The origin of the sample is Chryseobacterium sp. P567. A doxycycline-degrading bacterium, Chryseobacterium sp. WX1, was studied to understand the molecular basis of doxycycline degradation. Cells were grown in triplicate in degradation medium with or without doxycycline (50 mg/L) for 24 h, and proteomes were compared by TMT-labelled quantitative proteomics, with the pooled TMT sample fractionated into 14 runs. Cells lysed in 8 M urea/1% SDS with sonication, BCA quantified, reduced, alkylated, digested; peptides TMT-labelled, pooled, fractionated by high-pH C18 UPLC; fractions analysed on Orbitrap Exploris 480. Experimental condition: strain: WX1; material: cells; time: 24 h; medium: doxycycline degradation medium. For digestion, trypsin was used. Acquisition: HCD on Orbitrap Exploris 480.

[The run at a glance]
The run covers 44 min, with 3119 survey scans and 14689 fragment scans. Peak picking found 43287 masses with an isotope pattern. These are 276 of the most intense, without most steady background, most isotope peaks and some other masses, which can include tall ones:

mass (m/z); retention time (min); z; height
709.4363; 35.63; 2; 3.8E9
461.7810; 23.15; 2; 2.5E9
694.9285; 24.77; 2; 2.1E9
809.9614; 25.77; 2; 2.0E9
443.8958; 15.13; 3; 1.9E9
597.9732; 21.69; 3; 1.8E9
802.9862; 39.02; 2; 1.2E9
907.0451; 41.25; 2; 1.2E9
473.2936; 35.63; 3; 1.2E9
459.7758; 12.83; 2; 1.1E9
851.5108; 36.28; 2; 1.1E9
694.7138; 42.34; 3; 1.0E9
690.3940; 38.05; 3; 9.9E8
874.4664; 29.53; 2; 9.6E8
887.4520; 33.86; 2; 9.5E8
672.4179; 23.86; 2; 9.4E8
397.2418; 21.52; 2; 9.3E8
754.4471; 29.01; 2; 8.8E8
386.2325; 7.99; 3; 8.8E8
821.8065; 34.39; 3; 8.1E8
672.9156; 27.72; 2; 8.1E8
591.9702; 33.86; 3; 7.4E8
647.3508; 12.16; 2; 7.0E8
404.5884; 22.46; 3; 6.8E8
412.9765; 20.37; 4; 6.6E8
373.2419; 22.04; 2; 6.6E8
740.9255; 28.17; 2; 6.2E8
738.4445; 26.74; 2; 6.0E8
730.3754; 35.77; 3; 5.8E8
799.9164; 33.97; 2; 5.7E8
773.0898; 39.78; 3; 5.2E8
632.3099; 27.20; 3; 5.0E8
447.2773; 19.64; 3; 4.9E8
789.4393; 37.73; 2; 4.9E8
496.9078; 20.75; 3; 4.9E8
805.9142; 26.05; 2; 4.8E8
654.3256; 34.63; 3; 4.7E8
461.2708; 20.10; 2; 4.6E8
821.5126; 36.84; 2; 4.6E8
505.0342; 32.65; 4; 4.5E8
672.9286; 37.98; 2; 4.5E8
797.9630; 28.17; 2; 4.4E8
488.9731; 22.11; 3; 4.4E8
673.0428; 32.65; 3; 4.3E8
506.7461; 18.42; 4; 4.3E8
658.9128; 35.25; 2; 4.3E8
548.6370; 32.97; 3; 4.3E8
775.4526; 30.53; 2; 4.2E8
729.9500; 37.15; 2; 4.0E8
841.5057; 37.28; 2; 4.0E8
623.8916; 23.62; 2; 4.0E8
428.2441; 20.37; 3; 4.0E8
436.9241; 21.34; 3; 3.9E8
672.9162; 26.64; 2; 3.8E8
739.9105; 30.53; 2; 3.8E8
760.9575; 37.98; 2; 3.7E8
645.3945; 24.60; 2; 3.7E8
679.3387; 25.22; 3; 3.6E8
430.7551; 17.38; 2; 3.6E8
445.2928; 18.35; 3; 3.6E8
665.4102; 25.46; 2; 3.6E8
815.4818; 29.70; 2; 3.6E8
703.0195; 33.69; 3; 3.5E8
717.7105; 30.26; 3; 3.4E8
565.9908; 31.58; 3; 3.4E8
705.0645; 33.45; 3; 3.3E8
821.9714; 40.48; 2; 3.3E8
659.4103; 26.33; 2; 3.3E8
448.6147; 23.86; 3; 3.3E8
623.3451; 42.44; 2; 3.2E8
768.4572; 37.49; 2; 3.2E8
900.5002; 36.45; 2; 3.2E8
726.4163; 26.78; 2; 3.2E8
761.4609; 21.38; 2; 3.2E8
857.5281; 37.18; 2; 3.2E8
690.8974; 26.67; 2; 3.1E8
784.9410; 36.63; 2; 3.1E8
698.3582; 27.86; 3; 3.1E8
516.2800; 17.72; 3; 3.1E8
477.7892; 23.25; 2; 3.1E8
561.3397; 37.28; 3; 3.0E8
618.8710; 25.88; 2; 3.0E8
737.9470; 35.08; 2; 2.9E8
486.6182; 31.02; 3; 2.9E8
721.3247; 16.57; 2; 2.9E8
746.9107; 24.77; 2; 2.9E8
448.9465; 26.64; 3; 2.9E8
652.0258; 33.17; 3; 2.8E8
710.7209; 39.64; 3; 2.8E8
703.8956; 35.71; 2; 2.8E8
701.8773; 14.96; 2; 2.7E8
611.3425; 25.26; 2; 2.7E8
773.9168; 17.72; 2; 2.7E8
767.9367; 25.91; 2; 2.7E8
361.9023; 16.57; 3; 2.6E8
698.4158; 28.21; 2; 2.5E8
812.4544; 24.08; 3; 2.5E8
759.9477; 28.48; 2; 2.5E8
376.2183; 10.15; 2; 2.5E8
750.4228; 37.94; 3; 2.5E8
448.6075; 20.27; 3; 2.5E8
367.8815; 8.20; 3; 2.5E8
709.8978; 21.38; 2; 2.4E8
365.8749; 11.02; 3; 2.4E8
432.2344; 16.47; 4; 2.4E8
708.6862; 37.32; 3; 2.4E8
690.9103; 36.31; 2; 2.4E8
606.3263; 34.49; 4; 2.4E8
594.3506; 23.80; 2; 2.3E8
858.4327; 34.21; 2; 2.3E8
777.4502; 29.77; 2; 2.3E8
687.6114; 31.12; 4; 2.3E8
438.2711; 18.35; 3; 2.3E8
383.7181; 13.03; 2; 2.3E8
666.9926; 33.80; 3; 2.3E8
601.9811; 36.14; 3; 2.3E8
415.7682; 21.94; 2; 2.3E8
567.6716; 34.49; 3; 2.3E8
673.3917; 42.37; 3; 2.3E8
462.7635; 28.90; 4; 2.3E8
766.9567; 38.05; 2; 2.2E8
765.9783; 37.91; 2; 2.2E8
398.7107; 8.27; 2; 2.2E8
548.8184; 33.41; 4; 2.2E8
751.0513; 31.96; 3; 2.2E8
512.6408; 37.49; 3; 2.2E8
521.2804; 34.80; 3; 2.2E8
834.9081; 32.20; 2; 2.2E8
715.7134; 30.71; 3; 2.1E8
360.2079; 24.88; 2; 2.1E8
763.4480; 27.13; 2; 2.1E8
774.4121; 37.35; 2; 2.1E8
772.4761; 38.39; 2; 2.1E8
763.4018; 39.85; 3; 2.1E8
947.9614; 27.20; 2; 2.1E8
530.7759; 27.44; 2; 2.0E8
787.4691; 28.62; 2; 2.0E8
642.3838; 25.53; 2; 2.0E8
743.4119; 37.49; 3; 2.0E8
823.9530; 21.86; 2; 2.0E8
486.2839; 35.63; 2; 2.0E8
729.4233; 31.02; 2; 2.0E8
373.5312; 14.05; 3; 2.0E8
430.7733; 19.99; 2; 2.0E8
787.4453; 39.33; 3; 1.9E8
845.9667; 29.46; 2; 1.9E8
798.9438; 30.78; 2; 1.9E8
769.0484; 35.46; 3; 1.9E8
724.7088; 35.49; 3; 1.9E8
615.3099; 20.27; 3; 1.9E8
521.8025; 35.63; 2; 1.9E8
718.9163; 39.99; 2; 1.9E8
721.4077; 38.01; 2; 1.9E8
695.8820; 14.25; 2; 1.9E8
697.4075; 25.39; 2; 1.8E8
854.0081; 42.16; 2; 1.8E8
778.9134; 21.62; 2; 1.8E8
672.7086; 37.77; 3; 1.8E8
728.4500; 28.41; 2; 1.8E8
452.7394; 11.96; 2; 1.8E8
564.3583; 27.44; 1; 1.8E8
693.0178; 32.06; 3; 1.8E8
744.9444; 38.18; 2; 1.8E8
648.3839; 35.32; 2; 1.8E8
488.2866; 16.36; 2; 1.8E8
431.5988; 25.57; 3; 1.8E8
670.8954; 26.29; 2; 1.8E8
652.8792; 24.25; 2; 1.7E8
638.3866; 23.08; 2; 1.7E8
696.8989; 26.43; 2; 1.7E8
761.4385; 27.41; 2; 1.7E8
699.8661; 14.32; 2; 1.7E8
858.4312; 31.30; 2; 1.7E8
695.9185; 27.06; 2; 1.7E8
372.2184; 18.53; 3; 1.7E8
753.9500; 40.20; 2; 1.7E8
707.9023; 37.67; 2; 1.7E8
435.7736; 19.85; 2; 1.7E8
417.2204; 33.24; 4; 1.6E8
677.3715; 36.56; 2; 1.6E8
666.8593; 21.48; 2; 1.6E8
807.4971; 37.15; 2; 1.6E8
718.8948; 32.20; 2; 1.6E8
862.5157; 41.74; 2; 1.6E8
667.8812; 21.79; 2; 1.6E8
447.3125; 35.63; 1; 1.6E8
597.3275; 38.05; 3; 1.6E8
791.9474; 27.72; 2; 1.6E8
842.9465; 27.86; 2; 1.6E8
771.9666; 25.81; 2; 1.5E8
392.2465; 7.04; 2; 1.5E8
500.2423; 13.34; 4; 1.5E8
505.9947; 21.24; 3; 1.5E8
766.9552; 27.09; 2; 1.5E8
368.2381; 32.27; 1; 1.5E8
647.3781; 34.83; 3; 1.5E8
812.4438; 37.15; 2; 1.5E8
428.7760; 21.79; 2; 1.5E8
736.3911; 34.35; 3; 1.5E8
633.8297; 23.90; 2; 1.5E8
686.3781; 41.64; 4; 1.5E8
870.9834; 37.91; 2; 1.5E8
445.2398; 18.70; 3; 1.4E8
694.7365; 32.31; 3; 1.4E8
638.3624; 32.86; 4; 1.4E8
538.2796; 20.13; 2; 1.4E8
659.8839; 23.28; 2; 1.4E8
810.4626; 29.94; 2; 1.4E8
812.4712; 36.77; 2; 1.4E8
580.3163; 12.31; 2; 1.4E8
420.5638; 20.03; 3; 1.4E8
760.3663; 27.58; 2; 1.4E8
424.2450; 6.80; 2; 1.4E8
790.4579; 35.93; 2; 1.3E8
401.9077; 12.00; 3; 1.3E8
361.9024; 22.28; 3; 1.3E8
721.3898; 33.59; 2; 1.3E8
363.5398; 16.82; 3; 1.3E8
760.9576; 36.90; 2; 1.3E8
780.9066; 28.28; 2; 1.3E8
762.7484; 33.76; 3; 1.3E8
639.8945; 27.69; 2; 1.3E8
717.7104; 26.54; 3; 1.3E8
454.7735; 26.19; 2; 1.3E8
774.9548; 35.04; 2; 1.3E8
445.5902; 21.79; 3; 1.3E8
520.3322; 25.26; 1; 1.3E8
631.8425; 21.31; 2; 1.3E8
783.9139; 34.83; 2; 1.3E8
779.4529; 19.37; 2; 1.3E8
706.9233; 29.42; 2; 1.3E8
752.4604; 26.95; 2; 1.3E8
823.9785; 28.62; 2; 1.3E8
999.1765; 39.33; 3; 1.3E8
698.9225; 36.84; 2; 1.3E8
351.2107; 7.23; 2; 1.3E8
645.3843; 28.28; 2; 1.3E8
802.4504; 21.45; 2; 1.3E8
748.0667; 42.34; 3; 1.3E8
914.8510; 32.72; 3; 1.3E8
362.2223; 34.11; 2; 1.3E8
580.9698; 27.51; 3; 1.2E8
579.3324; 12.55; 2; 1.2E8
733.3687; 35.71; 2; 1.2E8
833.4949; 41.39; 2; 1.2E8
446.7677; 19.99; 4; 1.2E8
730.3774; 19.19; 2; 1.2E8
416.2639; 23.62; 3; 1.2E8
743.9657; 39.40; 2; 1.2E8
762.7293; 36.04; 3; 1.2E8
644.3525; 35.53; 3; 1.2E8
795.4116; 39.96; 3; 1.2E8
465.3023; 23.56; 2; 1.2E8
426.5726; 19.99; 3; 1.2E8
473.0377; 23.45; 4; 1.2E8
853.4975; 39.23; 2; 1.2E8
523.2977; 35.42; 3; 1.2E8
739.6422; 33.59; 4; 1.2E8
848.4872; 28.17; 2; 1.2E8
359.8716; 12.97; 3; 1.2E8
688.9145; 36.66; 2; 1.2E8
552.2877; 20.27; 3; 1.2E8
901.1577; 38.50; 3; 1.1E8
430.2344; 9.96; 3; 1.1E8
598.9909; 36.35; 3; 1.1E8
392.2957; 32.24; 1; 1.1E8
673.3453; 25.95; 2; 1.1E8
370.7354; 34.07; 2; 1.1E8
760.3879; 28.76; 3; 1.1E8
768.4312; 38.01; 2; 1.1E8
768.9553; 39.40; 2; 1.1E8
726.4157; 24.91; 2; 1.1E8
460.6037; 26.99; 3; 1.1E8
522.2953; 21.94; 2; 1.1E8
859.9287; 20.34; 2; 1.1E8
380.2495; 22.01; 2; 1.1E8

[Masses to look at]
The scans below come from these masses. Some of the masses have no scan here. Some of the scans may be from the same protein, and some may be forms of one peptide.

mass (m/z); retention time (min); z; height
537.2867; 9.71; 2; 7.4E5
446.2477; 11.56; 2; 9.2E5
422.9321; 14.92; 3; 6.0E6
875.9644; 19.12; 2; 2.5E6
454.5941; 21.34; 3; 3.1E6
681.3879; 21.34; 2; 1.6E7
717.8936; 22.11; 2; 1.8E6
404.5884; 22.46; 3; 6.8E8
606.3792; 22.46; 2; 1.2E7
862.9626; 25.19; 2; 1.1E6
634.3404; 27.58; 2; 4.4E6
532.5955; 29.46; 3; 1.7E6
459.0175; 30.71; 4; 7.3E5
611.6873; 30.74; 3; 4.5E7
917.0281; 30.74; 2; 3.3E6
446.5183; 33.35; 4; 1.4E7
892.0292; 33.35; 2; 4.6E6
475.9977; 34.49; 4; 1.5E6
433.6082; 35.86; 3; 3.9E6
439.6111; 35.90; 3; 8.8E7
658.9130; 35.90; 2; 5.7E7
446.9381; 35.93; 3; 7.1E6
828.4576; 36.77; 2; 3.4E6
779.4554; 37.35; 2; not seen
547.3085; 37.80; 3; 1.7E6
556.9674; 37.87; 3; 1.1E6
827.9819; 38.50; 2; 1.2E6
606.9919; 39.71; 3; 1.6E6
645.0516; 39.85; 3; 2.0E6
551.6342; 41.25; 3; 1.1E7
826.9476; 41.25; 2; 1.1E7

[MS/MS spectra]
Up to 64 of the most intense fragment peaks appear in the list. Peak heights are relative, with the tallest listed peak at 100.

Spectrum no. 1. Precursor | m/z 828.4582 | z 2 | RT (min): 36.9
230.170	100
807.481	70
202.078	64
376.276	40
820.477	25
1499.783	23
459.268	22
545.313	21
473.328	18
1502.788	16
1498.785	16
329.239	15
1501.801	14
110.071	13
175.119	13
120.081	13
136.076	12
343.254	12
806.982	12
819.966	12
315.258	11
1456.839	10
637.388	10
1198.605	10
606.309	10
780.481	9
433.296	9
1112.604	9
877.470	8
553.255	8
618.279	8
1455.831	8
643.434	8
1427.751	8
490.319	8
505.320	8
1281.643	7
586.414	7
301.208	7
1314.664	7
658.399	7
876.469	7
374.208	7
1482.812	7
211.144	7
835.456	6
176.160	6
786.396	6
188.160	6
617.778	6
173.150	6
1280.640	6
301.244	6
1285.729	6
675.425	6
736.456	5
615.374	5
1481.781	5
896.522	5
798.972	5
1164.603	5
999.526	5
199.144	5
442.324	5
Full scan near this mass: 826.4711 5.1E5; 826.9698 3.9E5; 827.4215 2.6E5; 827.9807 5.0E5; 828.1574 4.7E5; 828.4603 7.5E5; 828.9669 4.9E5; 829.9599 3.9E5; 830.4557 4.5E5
Matched peaks:
tag ion: 230.17
y1: 376.28
b3: 545.31
imm. Y: 136.08
b1: 343.25
a1: 315.26
y2: 505.32
b9 13C: 1281.64
b4: 658.40
y5: 835.46
b9: 1280.64
y4: 675.43
Proposed sequence: (+229.16)-LSDLYC(+57.02)GLEK(+229.16) (prob. 99%)
From: Exonuclease (AOB46_20425, A0A0N0IU74, Chryseobacterium indologenes)

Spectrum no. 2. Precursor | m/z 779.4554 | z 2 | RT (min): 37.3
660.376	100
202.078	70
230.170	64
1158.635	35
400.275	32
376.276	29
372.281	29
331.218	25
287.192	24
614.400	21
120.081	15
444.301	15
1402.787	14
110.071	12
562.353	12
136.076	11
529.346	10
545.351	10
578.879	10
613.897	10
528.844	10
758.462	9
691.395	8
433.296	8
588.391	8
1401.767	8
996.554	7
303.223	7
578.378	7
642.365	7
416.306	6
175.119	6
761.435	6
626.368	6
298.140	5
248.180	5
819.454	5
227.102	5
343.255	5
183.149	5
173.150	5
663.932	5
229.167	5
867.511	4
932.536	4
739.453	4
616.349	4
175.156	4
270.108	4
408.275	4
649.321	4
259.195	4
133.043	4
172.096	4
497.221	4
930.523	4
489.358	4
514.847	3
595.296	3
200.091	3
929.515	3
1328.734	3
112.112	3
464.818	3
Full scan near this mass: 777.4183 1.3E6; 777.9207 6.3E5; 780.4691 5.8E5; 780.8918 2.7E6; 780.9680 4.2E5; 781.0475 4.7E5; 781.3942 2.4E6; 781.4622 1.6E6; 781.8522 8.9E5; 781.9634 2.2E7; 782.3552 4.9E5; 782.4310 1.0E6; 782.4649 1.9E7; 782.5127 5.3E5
Matched peaks:
tag ion: 230.17
y7: 1158.64
b2: 400.28
y1: 376.28
a2: 372.28
b1: 287.19
y2: 562.35
y3: 691.40
b7: 996.55
b4: 626.37
y4: 819.45
b6: 867.51
y5: 932.54
b5: 739.45
a1: 259.20
Proposed sequence: (+229.16)-GIPELQEWK(+229.16) (prob. 99%)
From: Hemin-degrading factor (EU348_08910, A0A411DLP5, Chryseobacterium indologenes)

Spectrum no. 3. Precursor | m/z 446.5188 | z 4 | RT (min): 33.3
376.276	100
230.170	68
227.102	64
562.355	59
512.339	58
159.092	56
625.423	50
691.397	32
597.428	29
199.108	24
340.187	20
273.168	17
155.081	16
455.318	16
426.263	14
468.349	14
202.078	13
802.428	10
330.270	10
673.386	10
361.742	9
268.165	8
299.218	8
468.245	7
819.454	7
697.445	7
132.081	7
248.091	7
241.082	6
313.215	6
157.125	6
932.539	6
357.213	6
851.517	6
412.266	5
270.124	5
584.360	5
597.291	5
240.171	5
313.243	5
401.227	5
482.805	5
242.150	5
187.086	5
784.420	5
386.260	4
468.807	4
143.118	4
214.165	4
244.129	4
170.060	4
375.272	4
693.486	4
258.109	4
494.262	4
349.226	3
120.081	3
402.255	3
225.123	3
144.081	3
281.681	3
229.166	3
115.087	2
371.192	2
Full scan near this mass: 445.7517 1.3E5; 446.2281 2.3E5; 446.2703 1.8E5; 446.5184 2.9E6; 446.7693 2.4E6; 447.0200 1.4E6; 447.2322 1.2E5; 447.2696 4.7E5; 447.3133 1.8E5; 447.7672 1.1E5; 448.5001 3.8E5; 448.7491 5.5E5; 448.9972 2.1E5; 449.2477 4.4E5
Relative to scan 2, the neutral mass is about 225.15 Da heavier. Shared peaks include that scan's y1, y2, y3, y4 and y5. Shifted by that mass: scan 2's b1 to 512.34 (b3 here), b2 to 625.42 (b4 here), b4 to 851.52 (b6 here).
Matched peaks:
y1: 376.28
tag ion: 230.17
int PE: 227.10
y2: 562.36
b3: 512.34
imm. W: 159.09
b4: 625.42
y3: 691.40
a4: 597.43
int PE-CO: 199.11
int IPE: 340.19
y2-NH3^2+: 273.17
int PG: 155.08
b2: 455.32
b6^2+: 426.26
y4-NH3: 802.43
a1: 330.27
y3-H2O: 673.39
b5^2+: 361.74
int PGI: 268.17
int PELQ: 468.25
y4: 819.45
b4^2+: 313.22
y5: 932.54
b6: 851.52
int PELQE: 597.29
y4-H2O^2+: 401.23
b7^2+: 482.81
int LQ: 242.15
int QE: 258.11
int PGIPE: 494.26
y2^2+: 281.68
int ELQ: 371.19
Proposed sequence: K(+229.16)PGIPELQEWK(+229.16) (prob. 95%)
From: Hemin-degrading factor (EU348_08910, A0A411DLP5, Chryseobacterium indologenes)

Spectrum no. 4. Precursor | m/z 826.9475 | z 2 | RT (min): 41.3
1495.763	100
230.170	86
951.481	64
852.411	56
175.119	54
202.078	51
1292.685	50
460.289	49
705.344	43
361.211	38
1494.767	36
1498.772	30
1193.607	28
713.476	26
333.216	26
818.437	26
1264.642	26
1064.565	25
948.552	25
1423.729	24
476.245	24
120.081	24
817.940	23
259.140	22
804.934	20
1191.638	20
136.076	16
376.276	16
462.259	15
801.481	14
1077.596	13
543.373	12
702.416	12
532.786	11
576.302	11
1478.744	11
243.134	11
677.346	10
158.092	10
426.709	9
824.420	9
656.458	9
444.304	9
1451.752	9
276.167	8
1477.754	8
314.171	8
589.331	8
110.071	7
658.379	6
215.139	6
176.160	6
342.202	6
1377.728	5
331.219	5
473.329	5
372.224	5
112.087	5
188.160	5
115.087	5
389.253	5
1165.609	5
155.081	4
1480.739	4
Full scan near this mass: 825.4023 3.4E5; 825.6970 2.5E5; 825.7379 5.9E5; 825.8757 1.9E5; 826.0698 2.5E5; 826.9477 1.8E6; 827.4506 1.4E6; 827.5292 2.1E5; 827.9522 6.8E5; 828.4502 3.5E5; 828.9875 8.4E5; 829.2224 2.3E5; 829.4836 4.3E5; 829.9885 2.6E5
Matched peaks:
tag ion: 230.17
b6: 951.48
b5: 852.41
y1: 175.12
y11: 1292.69
y4: 460.29
b4: 705.34
b1: 361.21
b8: 1193.61
a1: 333.22
prec-NH3^2+: 818.44
b9: 1264.64
b7: 1064.57
y8: 948.55
imm. F: 120.08
prec-H2O^2+: 817.94
y2-NH3: 259.14
y10: 1191.64
b2: 462.26
y7: 801.48
y9: 1077.60
y6: 702.42
b3: 576.30
int LE: 243.13
a4: 677.35
y1-NH3: 158.09
a5: 824.42
y2: 276.17
int LEA: 314.17
y5: 589.33
int IT: 215.14
int VLE: 342.20
b10: 1377.73
y3-NH3: 372.22
imm. R-NH3: 112.09
y3: 389.25
a8: 1165.61
Proposed sequence: (+229.16)-MTNEFVLEAITR (prob. 99%)
From: NADH-quinone oxidoreductase subunit C (nuoC, A0A1Z3W8V6, Chryseobacterium indologenes)

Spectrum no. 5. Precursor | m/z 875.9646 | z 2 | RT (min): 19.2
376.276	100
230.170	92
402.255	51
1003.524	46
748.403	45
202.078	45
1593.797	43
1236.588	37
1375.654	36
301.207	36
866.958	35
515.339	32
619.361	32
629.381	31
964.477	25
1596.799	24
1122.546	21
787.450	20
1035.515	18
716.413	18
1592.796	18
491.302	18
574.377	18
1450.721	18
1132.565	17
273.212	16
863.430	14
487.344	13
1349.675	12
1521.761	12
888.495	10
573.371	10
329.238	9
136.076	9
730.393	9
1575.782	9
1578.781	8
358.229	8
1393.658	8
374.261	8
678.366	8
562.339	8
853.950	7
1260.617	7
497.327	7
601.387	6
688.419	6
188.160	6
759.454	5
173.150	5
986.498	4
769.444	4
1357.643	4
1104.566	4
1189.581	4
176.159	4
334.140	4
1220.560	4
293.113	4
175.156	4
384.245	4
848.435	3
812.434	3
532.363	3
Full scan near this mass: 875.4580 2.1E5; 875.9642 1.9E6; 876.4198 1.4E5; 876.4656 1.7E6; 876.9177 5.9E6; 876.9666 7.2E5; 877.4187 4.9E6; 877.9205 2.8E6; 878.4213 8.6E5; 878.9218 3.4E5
Matched peaks:
y1: 376.28
tag ion: 230.17
b2: 402.26
b8: 1003.52
y5: 748.40
y10: 1236.59
b12: 1375.65
b1: 301.21
prec-H2O^2+: 866.96
b3: 515.34
y4: 619.36
b4: 629.38
y7: 964.48
y9: 1122.55
b6: 787.45
y8: 1035.52
b5: 716.41
y2: 491.30
y12: 1450.72
b9: 1132.57
a1: 273.21
y6: 863.43
a3: 487.34
y11: 1349.68
b7: 888.50
y5-H2O: 730.39
a2: 374.26
y3: 562.34
b11: 1260.62
b3-H2O: 497.33
a4: 601.39
a5: 688.42
a6: 759.45
b8-NH3: 986.50
b6-H2O: 769.44
b12-H2O: 1357.64
a9: 1104.57
b10: 1189.58
b2-H2O: 384.25
Proposed sequence: (+229.16)-ATINSATDEGADK(+229.16) (prob. 99%)
From: ParB/RepB/Spo0J family partition protein (EU348_16855, A0A411DQX2, Chryseobacterium indologenes)

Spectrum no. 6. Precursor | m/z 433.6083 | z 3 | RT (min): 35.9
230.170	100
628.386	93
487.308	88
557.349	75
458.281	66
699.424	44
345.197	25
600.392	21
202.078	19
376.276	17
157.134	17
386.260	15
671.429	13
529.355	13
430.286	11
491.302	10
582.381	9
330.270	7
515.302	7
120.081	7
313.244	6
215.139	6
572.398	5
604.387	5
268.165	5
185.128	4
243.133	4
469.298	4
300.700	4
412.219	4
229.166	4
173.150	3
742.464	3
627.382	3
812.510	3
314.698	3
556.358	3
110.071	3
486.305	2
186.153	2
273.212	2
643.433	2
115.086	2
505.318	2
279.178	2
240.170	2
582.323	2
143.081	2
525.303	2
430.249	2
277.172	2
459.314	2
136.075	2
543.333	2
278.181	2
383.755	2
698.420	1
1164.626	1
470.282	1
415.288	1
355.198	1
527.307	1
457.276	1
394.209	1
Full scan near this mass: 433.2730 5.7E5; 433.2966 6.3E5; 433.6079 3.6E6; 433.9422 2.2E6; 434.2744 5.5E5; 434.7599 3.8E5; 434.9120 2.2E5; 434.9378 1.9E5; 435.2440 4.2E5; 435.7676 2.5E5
Matched peaks:
tag ion: 230.17
b4: 628.39
y2: 487.31
b3: 557.35
b2: 458.28
b5: 699.42
b1: 345.20
y3: 600.39
y1: 376.28
int AL-CO: 157.13
y4: 671.43
a3: 529.36
a2: 430.29
y3-H2O: 582.38
int AL: 185.13
y2-H2O: 469.30
y3^2+: 300.70
y5: 742.46
b6: 812.51
int AA-CO: 115.09
int AA: 143.08
y2-NH3: 470.28
Proposed sequence: (+229.16)-DLVAALE(-18.01)K(+229.16) (prob. 90%)
From: Hemin-degrading factor (EU348_08910, A0A411DLP5, Chryseobacterium indologenes)

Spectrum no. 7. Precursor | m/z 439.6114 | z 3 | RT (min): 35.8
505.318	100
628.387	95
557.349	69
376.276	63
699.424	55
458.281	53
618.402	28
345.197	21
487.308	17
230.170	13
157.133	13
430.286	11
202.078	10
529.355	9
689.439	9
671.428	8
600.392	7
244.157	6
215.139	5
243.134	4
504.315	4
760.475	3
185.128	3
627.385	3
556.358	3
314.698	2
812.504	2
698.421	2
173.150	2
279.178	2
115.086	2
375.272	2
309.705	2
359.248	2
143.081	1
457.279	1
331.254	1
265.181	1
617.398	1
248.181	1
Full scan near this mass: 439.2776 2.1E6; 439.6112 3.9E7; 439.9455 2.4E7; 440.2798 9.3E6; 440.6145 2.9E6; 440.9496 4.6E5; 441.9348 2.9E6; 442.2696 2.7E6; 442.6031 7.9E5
Against scan 6, this peptide measures about 18.01 Da heavier. Shared peaks include that scan's b1, b2, b3, b4, b5, b6 and y1. Moved by the same mass, divided by the ion's charge: scan 6's y2 to 505.32, y3 to 618.40, y3^2+ to 309.71, y4 to 689.44, y5 to 760.48.
Matched peaks:
y2: 505.32
b4: 628.39
b3: 557.35
y1: 376.28
b5: 699.42
b2: 458.28
y3: 618.40
b1: 345.20
y2-H2O: 487.31
tag ion: 230.17
int AL-CO: 157.13
a2: 430.29
a3: 529.36
y4: 689.44
y4-H2O: 671.43
y3-H2O: 600.39
y2-H2O^2+: 244.16
int LE-CO: 215.14
int LE: 243.13
y5: 760.48
int AL: 185.13
b6: 812.50
int AA-CO: 115.09
y3^2+: 309.71
y1-NH3: 359.25
int AA: 143.08
Proposed sequence: (+229.16)-DLVAALEK(+229.16) (prob. 99%)
From: Hemin-degrading factor (EU348_08910, A0A411DLP5, Chryseobacterium indologenes)

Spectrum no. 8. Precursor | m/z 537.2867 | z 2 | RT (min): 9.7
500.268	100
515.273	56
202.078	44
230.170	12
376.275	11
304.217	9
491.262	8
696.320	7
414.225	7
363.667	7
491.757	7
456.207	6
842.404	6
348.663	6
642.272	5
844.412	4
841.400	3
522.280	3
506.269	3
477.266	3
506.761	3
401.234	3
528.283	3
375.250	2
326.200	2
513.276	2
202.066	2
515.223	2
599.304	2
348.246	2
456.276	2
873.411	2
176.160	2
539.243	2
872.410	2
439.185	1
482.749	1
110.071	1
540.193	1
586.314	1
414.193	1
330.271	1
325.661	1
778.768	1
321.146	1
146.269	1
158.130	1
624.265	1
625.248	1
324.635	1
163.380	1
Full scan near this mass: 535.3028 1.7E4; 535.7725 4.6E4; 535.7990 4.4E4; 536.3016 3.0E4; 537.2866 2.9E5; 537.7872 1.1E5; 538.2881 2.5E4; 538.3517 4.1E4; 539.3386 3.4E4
Matched peaks: -
Proposed sequence: no reliable match

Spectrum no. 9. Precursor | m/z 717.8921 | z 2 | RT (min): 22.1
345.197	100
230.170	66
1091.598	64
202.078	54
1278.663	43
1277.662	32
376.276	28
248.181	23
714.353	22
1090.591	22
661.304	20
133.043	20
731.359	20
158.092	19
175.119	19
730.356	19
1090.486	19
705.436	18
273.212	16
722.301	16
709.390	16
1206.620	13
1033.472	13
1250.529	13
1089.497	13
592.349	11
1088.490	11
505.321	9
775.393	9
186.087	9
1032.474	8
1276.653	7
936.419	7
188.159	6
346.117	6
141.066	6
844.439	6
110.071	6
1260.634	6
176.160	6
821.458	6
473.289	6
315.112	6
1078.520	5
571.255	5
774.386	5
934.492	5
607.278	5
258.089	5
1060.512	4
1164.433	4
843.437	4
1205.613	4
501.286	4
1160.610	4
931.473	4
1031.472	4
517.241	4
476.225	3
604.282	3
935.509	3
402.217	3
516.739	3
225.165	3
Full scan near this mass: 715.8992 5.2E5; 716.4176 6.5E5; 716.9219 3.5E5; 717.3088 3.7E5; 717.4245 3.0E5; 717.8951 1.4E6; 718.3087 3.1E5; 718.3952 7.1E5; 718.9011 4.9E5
Matched peaks:
b1: 345.20
tag ion: 230.17
y1: 376.28
y8: 1090.59
b5: 730.36
y4: 705.44
prec-NH3^2+: 709.39
y3: 592.35
y2: 505.32
a3: 473.29
y6: 934.49
b6: 843.44
b3: 501.29
b2: 402.22
Proposed sequence: (+229.16)-N(+0.98)GVNDLSEK(+229.16) (prob. 99%)
From: Rhomboid family protein (EU348_12995, A0A411DP21, Chryseobacterium indologenes)

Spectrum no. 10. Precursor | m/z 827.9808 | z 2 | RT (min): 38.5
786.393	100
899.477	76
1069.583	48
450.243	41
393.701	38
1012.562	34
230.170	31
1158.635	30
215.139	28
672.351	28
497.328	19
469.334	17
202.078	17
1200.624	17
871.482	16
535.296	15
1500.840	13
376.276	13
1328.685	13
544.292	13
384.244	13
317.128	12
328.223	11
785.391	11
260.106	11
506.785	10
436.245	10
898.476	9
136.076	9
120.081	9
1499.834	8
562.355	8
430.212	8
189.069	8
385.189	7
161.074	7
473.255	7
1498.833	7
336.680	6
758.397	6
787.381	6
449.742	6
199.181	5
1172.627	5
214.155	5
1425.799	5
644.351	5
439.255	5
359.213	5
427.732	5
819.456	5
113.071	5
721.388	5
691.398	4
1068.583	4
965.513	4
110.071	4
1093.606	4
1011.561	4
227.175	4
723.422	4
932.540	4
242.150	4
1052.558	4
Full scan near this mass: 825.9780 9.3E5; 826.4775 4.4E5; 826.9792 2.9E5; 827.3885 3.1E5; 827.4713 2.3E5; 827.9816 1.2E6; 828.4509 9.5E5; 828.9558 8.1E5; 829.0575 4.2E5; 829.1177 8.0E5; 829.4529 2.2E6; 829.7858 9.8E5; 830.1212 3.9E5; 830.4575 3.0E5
Relative to scan 2, the neutral mass is about 97.05 Da heavier. Recurring here: that scan's y1, y2, y3, y4, y5 and y7. Shifted by that mass: scan 2's b1 to 384.24 (b2 here), b2 to 497.33 (b3 here), b4 to 723.42 (b5 here), b7 to 1093.61 (b8 here).
Matched peaks:
tag ion: 230.17
y7: 1158.64
b3: 497.33
a3: 469.33
y1: 376.28
b2: 384.24
y2: 562.36
y4: 819.46
y3: 691.40
b8: 1093.61
b5: 723.42
y5: 932.54
Proposed sequence: (+229.16)-PGIPELQEWK(+229.16) (prob. 90%)
From: Hemin-degrading factor (EU348_08910, A0A411DLP5, Chryseobacterium indologenes)

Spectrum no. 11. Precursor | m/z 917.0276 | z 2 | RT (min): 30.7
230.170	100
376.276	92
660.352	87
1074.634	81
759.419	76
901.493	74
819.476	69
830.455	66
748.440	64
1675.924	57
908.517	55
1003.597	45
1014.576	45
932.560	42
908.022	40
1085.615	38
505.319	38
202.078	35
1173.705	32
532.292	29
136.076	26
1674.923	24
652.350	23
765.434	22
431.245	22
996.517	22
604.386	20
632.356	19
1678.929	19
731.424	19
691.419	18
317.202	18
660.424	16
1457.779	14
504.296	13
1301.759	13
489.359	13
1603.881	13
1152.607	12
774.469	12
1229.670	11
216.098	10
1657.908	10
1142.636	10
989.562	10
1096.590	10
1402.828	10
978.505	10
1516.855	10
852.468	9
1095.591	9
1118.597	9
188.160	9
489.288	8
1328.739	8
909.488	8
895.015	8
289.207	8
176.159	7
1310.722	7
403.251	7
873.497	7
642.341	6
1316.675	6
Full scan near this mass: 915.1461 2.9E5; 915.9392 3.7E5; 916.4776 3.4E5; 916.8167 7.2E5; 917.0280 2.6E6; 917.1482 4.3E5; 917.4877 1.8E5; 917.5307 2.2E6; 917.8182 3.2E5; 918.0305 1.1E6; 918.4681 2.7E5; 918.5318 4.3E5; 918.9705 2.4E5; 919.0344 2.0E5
Matched peaks:
tag ion: 230.17
y1: 376.28
b4: 660.35
y9: 1074.63
b5: 759.42
b7: 901.49
y6: 819.48
b6: 830.46
y5: 748.44
prec-NH3^2+: 908.52
y8: 1003.60
b8: 1014.58
y7: 932.56
prec-H2O^2+: 908.02
b9: 1085.62
y2: 505.32
y10: 1173.71
b3: 532.29
b2: 431.25
y3: 604.39
a4: 632.36
a5: 731.42
y4: 691.42
b1: 317.20
b13: 1457.78
a3: 504.30
y11: 1301.76
b11: 1229.67
int NT: 216.10
b10: 1142.64
y13: 1516.86
b12: 1328.74
a1: 289.21
b12-H2O: 1310.72
a2: 403.25
a7: 873.50
b4-H2O: 642.34
Proposed sequence: (+229.16)-SNTQVAALAGSVEK(+229.16) (prob. 99%)
From: Ribosomal silencing factor RsfS (rsfS, A0A0N0ZYJ2, Chryseobacterium indologenes)

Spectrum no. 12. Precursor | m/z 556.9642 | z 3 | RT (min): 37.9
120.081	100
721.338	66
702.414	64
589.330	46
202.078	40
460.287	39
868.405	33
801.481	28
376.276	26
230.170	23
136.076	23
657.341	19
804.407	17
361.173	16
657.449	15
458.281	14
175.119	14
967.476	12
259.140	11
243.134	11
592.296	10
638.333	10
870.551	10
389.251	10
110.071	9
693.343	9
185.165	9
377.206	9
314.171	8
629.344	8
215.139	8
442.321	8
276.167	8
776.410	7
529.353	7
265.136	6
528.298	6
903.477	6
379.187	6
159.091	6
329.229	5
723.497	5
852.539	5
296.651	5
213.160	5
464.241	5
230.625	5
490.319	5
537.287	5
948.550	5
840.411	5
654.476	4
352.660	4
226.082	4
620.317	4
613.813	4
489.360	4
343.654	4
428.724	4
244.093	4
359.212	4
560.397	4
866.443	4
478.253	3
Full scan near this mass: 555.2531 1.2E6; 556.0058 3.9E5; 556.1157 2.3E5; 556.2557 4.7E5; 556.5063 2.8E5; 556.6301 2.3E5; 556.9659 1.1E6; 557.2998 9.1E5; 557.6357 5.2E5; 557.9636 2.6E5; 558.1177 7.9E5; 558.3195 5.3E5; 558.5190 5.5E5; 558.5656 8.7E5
Against scan 4, this peptide measures about 15.99 Da heavier. Recurring here: that scan's y1, y2, y3, y4, y5, y6, y7 and y8. Moved by the same mass: scan 4's b1 to 377.21, b2 to 478.25, b3 to 592.30, b4 to 721.34, b5 to 868.41.
Matched peaks:
imm. F: 120.08
b4: 721.34
y6: 702.41
y5: 589.33
y4: 460.29
b5: 868.41
y7: 801.48
tag ion: 230.17
b4-CH4SO: 657.34
b5-CH4SO: 804.41
y1: 175.12
b6: 967.48
y2-NH3: 259.14
int LE: 243.13
b3: 592.30
y11-NH3^2+: 638.33
y3: 389.25
a4: 693.34
int VL-CO: 185.17
b1: 377.21
int LEA: 314.17
int IT: 215.14
y2: 276.17
b3-CH4SO: 528.30
b6-CH4SO: 903.48
int VL: 213.16
y8: 948.55
a5: 840.41
int NE-H2O: 226.08
int NE: 244.09
b2: 478.25
Proposed sequence: (+229.16)-M(+15.99)TNEFVLEAITR (prob. 99%)
From: NADH-quinone oxidoreductase subunit C (nuoC, A0A1Z3W8V6, Chryseobacterium indologenes)

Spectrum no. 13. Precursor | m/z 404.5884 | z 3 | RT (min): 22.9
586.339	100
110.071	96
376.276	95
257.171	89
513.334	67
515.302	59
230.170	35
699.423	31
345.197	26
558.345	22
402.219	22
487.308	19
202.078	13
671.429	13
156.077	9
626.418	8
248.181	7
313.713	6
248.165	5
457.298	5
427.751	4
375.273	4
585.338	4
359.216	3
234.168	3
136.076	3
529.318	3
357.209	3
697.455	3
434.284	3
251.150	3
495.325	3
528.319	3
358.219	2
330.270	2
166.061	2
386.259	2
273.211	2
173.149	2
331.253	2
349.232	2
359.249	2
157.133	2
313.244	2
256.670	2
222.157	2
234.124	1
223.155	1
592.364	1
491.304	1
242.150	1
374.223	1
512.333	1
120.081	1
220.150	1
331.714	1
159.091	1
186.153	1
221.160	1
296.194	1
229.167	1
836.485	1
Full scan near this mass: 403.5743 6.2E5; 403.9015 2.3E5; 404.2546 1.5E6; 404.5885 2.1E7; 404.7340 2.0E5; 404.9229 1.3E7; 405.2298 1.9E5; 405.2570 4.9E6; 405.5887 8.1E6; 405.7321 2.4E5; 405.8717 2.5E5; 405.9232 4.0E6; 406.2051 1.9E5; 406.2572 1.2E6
Matched peaks:
b4: 586.34
imm. H: 110.07
y1: 376.28
y2^2+: 257.17
y2: 513.33
b3: 515.30
tag ion: 230.17
b5: 699.42
b1: 345.20
a4: 558.35
b2: 402.22
a3: 487.31
a5: 671.43
y3: 626.42
y3^2+: 313.71
y4: 697.46
y6^2+: 434.28
int LH: 251.15
y2-H2O: 495.33
y4^2+: 349.23
y1-NH3: 359.25
int LH-CO: 223.16
int GLA: 242.15
a2: 374.22
b6: 836.49
Proposed sequence: (+229.16)-DGLALHK(+229.16) (prob. 99%)
From: Hemin-degrading factor (EU348_08910, A0A411DLP5, Chryseobacterium indologenes)

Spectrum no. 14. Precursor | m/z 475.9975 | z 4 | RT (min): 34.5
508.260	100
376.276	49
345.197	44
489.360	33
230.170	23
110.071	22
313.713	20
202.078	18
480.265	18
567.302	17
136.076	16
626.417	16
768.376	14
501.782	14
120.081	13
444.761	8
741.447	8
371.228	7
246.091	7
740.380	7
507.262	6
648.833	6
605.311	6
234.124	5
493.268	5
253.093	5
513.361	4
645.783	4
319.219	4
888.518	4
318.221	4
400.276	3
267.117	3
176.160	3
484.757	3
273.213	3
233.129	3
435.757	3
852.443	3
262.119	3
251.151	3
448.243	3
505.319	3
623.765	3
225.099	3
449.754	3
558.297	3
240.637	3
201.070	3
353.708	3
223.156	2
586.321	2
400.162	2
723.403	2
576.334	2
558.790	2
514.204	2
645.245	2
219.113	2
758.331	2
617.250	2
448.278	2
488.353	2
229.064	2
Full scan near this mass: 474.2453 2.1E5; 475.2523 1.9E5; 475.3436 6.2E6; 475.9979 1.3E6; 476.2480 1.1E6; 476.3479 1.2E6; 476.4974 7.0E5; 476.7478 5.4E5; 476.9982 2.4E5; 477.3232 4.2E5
Matched peaks:
b2: 508.26
y1: 376.28
b1: 345.20
y2: 489.36
tag ion: 230.17
imm. H: 110.07
y3^2+: 313.71
a2: 480.27
y7^2+: 567.30
imm. Y: 136.08
y3: 626.42
b4: 768.38
y6^2+: 501.78
imm. F: 120.08
y5^2+: 444.76
y4: 741.45
y4^2+: 371.23
int MN: 246.09
a4: 740.38
y8^2+: 648.83
b3: 605.31
int NF-CO: 234.12
y6-NH3^2+: 493.27
int DH: 253.09
y5: 888.52
y5-H2O^2+: 435.76
int NF: 262.12
int HL: 251.15
int DH-CO: 225.10
y7-H2O^2+: 558.30
int HL-CO: 223.16
int FDH: 400.16
y7-NH3^2+: 558.79
int NFDH: 514.20
Proposed sequence: (+229.16)-DYPYMNFDHLK(+229.16) (prob. 99%)
From: NADH:ubiquinone reductase (non-electrogenic) (EG352_11575, A0AAD1DVY6, Chryseobacterium indologenes)

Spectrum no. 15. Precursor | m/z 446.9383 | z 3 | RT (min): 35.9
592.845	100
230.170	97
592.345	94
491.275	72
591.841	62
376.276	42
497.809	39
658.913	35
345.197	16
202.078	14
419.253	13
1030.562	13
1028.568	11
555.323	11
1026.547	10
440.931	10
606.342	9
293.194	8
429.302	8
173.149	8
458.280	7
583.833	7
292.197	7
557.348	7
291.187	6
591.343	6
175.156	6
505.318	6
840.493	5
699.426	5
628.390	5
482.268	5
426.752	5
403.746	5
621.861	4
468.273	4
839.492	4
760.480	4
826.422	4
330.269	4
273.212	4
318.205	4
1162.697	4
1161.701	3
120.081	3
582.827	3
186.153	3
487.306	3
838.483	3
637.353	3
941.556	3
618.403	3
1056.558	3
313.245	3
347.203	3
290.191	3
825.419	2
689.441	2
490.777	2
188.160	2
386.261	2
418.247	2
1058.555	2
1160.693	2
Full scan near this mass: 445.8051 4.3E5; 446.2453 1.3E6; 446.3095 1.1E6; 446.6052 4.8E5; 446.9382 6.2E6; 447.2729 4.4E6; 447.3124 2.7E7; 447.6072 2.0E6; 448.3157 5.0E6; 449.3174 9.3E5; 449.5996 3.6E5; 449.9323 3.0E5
Compared with scan 7, the neutral mass is about 21.98 Da heavier. The peaks in common include that scan's b1, b2, b3, b4, b5 and y1.
Matched peaks:
tag ion: 230.17
y1: 376.28
y7^2+: 497.81
b1: 345.20
prec-H2O^3+: 440.93
b2: 458.28
b3: 557.35
b5: 699.43
b4: 628.39
Proposed sequence: (+229.16)-DLVAALEK(+229.16) and a sodium ion in place of a proton (+21.982 Da), position not fixed by the fragments (prob. 90%)
From: Hemin-degrading factor (EU348_08910, A0A411DLP5, Chryseobacterium indologenes)

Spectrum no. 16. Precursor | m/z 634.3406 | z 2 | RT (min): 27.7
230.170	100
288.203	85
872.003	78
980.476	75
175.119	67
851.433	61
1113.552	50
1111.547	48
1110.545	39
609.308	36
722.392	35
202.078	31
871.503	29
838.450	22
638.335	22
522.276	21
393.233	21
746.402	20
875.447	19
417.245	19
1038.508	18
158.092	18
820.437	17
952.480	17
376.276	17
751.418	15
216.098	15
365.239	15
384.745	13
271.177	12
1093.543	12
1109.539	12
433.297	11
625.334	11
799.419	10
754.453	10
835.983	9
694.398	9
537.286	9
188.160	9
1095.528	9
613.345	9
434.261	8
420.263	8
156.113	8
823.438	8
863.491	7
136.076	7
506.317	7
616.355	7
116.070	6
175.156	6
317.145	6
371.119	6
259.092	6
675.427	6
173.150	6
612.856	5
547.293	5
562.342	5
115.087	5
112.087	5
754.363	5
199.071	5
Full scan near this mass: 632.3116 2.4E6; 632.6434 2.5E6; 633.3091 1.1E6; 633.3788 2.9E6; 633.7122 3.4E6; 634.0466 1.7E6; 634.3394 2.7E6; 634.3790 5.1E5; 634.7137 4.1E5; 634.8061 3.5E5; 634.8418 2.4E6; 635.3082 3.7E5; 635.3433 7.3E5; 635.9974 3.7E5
Matched peaks:
tag ion: 230.17
y2: 288.20
b6: 980.48
y1: 175.12
b5: 851.43
b3: 609.31
b4: 722.39
b2: 522.28
b1: 393.23
y6: 746.40
y7: 875.45
y3: 417.25
y1-NH3: 158.09
a6: 952.48
a1: 365.24
y2-NH3: 271.18
prec-H2O^2+: 625.33
a4: 694.40
a5: 823.44
imm. Y: 136.08
int EE: 259.09
imm. R-NH3: 112.09
Proposed sequence: (+229.16)-YESIEELR (prob. 90%); (+229.16)-YESLEELR (prob. 10%)
From: Phosphoribosyl-ATP pyrophosphatase (EG352_02275, A0A3G5Z4B4, Chryseobacterium indologenes)

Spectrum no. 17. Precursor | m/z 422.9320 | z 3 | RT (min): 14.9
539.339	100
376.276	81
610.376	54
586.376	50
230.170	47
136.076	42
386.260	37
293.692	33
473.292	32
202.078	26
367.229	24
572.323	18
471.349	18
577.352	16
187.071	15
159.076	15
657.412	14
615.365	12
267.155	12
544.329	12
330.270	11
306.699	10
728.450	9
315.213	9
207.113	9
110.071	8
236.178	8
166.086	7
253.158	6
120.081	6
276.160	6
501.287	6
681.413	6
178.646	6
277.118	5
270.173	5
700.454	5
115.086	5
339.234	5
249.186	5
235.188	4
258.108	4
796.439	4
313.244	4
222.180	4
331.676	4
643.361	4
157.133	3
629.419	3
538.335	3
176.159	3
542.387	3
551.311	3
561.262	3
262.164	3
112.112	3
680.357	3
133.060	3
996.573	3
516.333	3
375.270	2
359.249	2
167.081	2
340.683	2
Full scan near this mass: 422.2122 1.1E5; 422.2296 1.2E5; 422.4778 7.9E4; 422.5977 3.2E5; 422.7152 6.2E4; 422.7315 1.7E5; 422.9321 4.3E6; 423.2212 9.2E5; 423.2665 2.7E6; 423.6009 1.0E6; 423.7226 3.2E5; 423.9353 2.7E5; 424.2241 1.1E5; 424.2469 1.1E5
Matched peaks:
y2: 539.34
y1: 376.28
y3: 610.38
b3: 586.38
tag ion: 230.17
imm. Y: 136.08
b3^2+: 293.69
int K(+229.16)D: 473.29
b2: 471.35
y6^2+: 577.35
int DA: 187.07
int DA-CO: 159.08
b4: 657.41
int K(+229.16)DAA: 615.37
int K(+229.16)DA: 544.33
b5: 728.45
b2^2+: 236.18
y4: 681.41
y2^2+: 270.17
a5: 700.45
int DAA: 258.11
y5: 796.44
a4: 629.42
y1-NH3: 359.25
Proposed sequence: IK(+229.16)DAAYK(+229.16) (prob. 99%)
From: Large ribosomal subunit protein bL19 (rplS, A0A1Z3VXZ7, Chryseobacterium indologenes)

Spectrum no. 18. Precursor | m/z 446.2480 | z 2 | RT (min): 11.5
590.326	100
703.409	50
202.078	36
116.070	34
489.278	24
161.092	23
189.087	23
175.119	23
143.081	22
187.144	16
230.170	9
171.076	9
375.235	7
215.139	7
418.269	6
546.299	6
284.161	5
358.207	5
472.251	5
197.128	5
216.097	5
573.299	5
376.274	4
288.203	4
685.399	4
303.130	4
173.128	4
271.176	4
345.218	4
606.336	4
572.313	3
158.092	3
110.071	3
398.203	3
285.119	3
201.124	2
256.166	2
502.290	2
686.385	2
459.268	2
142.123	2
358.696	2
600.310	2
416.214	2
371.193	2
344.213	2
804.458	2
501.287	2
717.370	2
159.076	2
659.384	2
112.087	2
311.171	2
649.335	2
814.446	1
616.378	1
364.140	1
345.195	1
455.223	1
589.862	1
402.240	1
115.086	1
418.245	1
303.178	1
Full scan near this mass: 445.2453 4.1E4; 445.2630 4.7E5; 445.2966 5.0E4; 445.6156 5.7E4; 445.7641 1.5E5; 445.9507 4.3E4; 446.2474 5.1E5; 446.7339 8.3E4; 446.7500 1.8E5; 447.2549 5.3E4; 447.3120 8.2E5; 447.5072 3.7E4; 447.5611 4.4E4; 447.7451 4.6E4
Matched peaks:
y5: 590.33
y6: 703.41
y4: 489.28
a2: 161.09
b2: 189.09
y1: 175.12
int TI-CO: 187.14
b2-H2O: 171.08
y3: 375.24
int TI: 215.14
b3-H2O: 284.16
y3-NH3: 358.21
y4-NH3: 472.25
int TI-H2O: 197.13
int TN: 216.10
y5-NH3: 573.30
y2: 288.20
y6-H2O: 685.40
int TNS: 303.13
int SI-CO: 173.13
y2-NH3: 271.18
y5-H2O: 572.31
y1-NH3: 158.09
int TNS-H2O: 285.12
int SI: 201.12
y6-NH3: 686.39
int ITNS: 416.21
y7: 804.46
imm. R-NH3: 112.09
Proposed sequence: STITNSIR (prob. 99%)
From: ParB/RepB/Spo0J family partition protein (EU348_16855, A0A411DQX2, Chryseobacterium indologenes)

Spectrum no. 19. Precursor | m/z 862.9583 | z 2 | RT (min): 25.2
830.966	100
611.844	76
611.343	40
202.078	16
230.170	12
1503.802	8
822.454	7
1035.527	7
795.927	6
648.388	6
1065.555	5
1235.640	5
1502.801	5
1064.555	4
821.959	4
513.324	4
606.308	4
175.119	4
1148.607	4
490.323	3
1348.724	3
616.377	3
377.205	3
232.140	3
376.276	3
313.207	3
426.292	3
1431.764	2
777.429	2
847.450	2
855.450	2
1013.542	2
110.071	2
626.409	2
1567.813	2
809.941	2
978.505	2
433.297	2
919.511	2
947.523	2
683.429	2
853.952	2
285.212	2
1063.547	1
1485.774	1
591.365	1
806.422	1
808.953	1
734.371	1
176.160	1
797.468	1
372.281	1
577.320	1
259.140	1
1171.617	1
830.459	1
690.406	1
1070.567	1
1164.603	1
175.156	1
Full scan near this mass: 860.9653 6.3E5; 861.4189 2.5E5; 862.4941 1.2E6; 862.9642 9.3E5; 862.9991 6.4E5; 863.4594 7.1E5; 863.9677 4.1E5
Matched peaks:
prec-CH4SO^2+: 830.97
tag ion: 230.17
y9: 1035.53
y5: 648.39
y11: 1235.64
b3-CH4SO: 513.32
y10: 1148.61
y3: 490.32
y12: 1348.72
b1: 377.21
y1: 376.28
b2-CH4SO: 426.29
y6: 777.43
b8-CH4SO: 1013.54
b4-CH4SO: 626.41
y8: 978.51
y2: 433.30
b5-CH4SO: 683.43
prec-H2O^2+: 853.95
y4: 591.37
b6-CH4SO: 797.47
b3: 577.32
b10-CH4SO: 1171.62
b4: 690.41
b9-CH4SO: 1070.57
Proposed sequence: (+229.16)-M(+15.99)LSLGNSEGTGGK(+229.16) (prob. 90%)
From: a variant or close relative of Carboxypeptidase Q (EG352_01590, A0AAD0YX97, Chryseobacterium indologenes)

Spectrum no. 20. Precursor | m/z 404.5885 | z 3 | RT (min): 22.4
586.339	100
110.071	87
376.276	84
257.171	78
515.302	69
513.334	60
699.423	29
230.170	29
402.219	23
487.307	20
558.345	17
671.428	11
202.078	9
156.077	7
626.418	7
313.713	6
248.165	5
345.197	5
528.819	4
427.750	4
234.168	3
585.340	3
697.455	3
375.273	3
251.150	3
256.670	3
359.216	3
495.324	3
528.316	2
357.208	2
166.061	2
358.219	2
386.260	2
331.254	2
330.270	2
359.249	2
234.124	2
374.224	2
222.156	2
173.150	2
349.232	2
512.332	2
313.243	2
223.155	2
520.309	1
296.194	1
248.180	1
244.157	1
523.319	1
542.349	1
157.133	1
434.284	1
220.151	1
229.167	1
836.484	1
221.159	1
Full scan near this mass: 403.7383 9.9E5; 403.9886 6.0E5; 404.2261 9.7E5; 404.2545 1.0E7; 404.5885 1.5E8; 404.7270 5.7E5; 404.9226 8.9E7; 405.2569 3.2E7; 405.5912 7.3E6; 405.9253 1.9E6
The same precursor as scan 13. Shared peaks include scan 13's y1, y2, y2^2+, y3, y3^2+, y4, y4^2+ and y6^2+.
Matched peaks:
b4: 586.34
imm. H: 110.07
y1: 376.28
y2^2+: 257.17
b3: 515.30
y2: 513.33
b5: 699.42
tag ion: 230.17
b2: 402.22
a3: 487.31
a4: 558.35
a5: 671.43
y3: 626.42
y3^2+: 313.71
b1: 345.20
y4: 697.46
int LH: 251.15
y2-H2O: 495.32
y1-NH3: 359.25
a2: 374.22
y4^2+: 349.23
int LH-CO: 223.16
y6^2+: 434.28
b6: 836.48
Proposed sequence: (+229.16)-DGLALHK(+229.16) (prob. 99%)
From: Hemin-degrading factor (EU348_08910, A0A411DLP5, Chryseobacterium indologenes)

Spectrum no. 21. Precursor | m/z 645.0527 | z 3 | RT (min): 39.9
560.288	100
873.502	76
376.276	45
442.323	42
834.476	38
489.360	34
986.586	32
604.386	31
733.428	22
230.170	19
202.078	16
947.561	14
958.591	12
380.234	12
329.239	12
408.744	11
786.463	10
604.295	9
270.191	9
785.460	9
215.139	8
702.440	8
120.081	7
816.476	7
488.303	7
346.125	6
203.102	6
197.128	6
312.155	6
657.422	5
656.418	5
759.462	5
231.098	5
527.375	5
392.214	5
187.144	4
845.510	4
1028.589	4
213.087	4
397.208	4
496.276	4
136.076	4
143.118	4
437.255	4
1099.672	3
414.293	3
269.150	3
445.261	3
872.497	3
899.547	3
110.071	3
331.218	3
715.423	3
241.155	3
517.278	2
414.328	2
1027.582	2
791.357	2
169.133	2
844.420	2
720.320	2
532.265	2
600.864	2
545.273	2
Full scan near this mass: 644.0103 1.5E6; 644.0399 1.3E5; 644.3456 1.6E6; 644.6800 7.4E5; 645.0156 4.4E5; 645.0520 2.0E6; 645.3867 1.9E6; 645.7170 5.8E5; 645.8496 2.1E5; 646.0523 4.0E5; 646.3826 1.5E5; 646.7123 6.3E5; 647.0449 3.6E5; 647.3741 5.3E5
Matched peaks:
b7: 873.50
y1: 376.28
b2: 442.32
y5: 834.48
y2: 489.36
b8: 986.59
y3: 604.39
y4: 733.43
tag ion: 230.17
y6: 947.56
a8: 958.59
b1: 329.24
int IT: 215.14
b4: 702.44
b6: 816.48
int TED: 346.13
int TE-CO: 203.10
int IT-H2O: 197.13
b5: 759.46
int TE: 231.10
int IT-CO: 187.14
a7: 845.51
int TE-H2O: 213.09
imm. Y: 136.08
b9: 1099.67
y4-H2O: 715.42
a2: 414.33
int PYGGGI: 545.27
Proposed sequence: (+229.16)-VIPYGGGIITEDIK(+229.16) (prob. 99%)
From: Cell division protein FtsA (ftsA, A0A411DSB3, Chryseobacterium indologenes)

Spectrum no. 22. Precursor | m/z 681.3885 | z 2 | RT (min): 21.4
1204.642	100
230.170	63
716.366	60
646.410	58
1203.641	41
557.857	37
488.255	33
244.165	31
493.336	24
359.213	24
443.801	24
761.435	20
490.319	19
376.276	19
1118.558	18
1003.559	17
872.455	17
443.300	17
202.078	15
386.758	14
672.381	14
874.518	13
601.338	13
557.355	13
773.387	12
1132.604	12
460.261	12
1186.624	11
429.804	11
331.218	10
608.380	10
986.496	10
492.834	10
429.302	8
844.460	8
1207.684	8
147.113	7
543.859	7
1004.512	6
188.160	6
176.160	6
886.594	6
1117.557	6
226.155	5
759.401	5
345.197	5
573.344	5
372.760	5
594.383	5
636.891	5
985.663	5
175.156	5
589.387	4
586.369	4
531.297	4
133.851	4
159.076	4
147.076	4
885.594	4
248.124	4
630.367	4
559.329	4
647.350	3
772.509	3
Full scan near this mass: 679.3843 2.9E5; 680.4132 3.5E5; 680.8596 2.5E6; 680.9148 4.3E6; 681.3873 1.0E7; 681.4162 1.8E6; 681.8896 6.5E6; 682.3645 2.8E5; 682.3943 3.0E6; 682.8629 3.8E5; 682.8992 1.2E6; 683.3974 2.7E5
Matched peaks:
tag ion: 230.17
b4: 716.37
y4: 646.41
b2: 488.26
b1: 359.21
y5: 761.44
y2: 490.32
y1: 376.28
y7: 1003.56
b6: 872.46
prec-H2O^2+: 672.38
y6: 874.52
b3: 601.34
b5: 773.39
a2: 460.26
a1: 331.22
b7: 986.50
a6: 844.46
a3: 573.34
y3: 589.39
Proposed sequence: (+229.16)-EEIDGVNK(+229.16) (prob. 99%)
From: Uncharacterized protein (EU348_15850, A0A411DQD6, Chryseobacterium indologenes)

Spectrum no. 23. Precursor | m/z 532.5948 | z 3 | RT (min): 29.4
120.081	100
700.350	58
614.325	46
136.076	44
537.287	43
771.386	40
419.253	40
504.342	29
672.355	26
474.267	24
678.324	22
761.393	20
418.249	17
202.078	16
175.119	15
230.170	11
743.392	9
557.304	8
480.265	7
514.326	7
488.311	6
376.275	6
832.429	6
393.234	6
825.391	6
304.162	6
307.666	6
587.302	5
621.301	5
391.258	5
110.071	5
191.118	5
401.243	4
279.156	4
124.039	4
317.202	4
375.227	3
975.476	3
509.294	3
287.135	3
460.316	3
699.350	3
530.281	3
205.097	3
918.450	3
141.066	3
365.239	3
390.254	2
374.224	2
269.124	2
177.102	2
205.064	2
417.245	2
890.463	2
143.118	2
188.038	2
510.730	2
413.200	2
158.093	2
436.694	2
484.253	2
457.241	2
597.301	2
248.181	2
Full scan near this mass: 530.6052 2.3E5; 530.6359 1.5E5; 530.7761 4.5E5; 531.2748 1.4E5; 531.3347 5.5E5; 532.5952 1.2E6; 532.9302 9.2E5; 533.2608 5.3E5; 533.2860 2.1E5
Matched peaks:
imm. F: 120.08
b4: 700.35
y6-CH4SO: 614.33
imm. Y: 136.08
b3: 537.29
b5: 771.39
a4: 672.36
y4: 474.27
y6: 678.32
y7-CH4SO: 761.39
y1: 175.12
tag ion: 230.17
a5: 743.39
y5-CH4SO: 557.30
b2: 480.27
y8-CH4SO: 832.43
b1: 393.23
y7: 825.39
y2: 304.16
y5: 621.30
b7: 975.48
a3: 509.29
y2-NH3: 287.14
int FG: 205.10
b6: 918.45
a1: 365.24
int FG-CO: 177.10
int GM(+15.99): 205.06
y3: 417.25
a6: 890.46
y7^2+: 413.20
y1-NH3: 158.09
y4-NH3: 457.24
Proposed sequence: (+229.16)-YSGYAFGM(+15.99)GIER (prob. 99%)
From: Phenylalanine--tRNA ligase alpha subunit (pheS, A0A411DQ78, Chryseobacterium indologenes)

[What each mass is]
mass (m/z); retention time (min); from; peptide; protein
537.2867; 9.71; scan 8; unlabelled; -
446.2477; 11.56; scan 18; STITNSIR; ParB/RepB/Spo0J family partition protein (A0A411DQX2)
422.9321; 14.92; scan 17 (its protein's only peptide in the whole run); IK(+229.16)DAAYK(+229.16); rplS (rests on one peptide)
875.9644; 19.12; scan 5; (+229.16)-ATINSATDEGADK(+229.16); ParB/RepB/Spo0J family partition protein (A0A411DQX2)
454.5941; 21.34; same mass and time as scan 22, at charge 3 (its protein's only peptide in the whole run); (+229.16)-EEIDGVNK(+229.16); Uncharacterized protein (A0A411DQD6) (rests on one peptide)
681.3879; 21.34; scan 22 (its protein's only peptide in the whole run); (+229.16)-EEIDGVNK(+229.16); Uncharacterized protein (A0A411DQD6) (rests on one peptide)
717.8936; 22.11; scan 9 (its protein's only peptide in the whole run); (+229.16)-N(+0.98)GVNDLSEK(+229.16); Rhomboid family protein (A0A411DP21) (rests on one peptide)
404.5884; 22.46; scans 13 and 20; (+229.16)-DGLALHK(+229.16); Hemin-degrading factor (A0A411DLP5)
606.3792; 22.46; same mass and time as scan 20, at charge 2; (+229.16)-DGLALHK(+229.16); Hemin-degrading factor (A0A411DLP5)
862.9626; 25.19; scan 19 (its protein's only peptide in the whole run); (+229.16)-M(+15.99)LSLGNSEGTGGK(+229.16); a variant or close relative of Carboxypeptidase Q (A0AAD0YX97) (rests on one peptide)
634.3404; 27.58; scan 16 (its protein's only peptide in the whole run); (+229.16)-YESIEELR; Phosphoribosyl-ATP pyrophosphatase (A0A3G5Z4B4) (rests on one peptide)
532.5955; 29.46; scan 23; (+229.16)-YSGYAFGM(+15.99)GIER; pheS
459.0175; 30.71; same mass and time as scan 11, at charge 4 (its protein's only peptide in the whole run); (+229.16)-SNTQVAALAGSVEK(+229.16); rsfS (rests on one peptide)
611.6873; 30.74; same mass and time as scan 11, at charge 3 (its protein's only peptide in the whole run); (+229.16)-SNTQVAALAGSVEK(+229.16); rsfS (rests on one peptide)
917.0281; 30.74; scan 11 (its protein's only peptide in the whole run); (+229.16)-SNTQVAALAGSVEK(+229.16); rsfS (rests on one peptide)
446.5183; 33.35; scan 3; K(+229.16)PGIPELQEWK(+229.16); Hemin-degrading factor (A0A411DLP5)
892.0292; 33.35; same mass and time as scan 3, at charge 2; K(+229.16)PGIPELQEWK(+229.16); Hemin-degrading factor (A0A411DLP5)
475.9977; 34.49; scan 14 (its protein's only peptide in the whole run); (+229.16)-DYPYMNFDHLK(+229.16); NADH:ubiquinone reductase (non-electrogenic) (A0AAD1DVY6) (rests on one peptide)
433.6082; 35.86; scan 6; (+229.16)-DLVAALE(-18.01)K(+229.16); Hemin-degrading factor (A0A411DLP5)
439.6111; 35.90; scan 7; (+229.16)-DLVAALEK(+229.16); Hemin-degrading factor (A0A411DLP5)
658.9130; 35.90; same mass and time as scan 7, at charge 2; (+229.16)-DLVAALEK(+229.16); Hemin-degrading factor (A0A411DLP5)
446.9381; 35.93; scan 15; (+229.16)-DLVAALEK(+229.16) + a sodium ion in place of a proton (+21.982 Da) (site open); Hemin-degrading factor (A0A411DLP5)
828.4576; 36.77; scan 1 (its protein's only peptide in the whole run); (+229.16)-LSDLYC(+57.02)GLEK(+229.16); Exonuclease (A0A0N0IU74) (rests on one peptide)
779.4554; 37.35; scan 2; (+229.16)-GIPELQEWK(+229.16); Hemin-degrading factor (A0A411DLP5)
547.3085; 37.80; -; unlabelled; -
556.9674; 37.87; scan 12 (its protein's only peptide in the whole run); (+229.16)-M(+15.99)TNEFVLEAITR; nuoC (rests on one peptide)
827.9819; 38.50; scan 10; (+229.16)-PGIPELQEWK(+229.16); Hemin-degrading factor (A0A411DLP5)
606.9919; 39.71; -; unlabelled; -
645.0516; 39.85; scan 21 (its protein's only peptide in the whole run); (+229.16)-VIPYGGGIITEDIK(+229.16); ftsA (rests on one peptide)
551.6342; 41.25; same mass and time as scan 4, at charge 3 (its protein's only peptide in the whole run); (+229.16)-MTNEFVLEAITR; nuoC (rests on one peptide)
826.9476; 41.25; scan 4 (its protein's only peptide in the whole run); (+229.16)-MTNEFVLEAITR; nuoC (rests on one peptide)

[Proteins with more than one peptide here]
- Scans 2, 3, 6, 7, 10, 13, 15 and 20: 5 peptides of Hemin-degrading factor (EU348_08910, A0A411DLP5, Chryseobacterium indologenes). These scans cover residues 131-137 and 324-342 of its 342 residues.
- Scans 5 and 18: 2 peptides of ParB/RepB/Spo0J family partition protein (EU348_16855, A0A411DQX2, Chryseobacterium indologenes). These scans cover residues 22-34 and 166-173 of its 296 residues.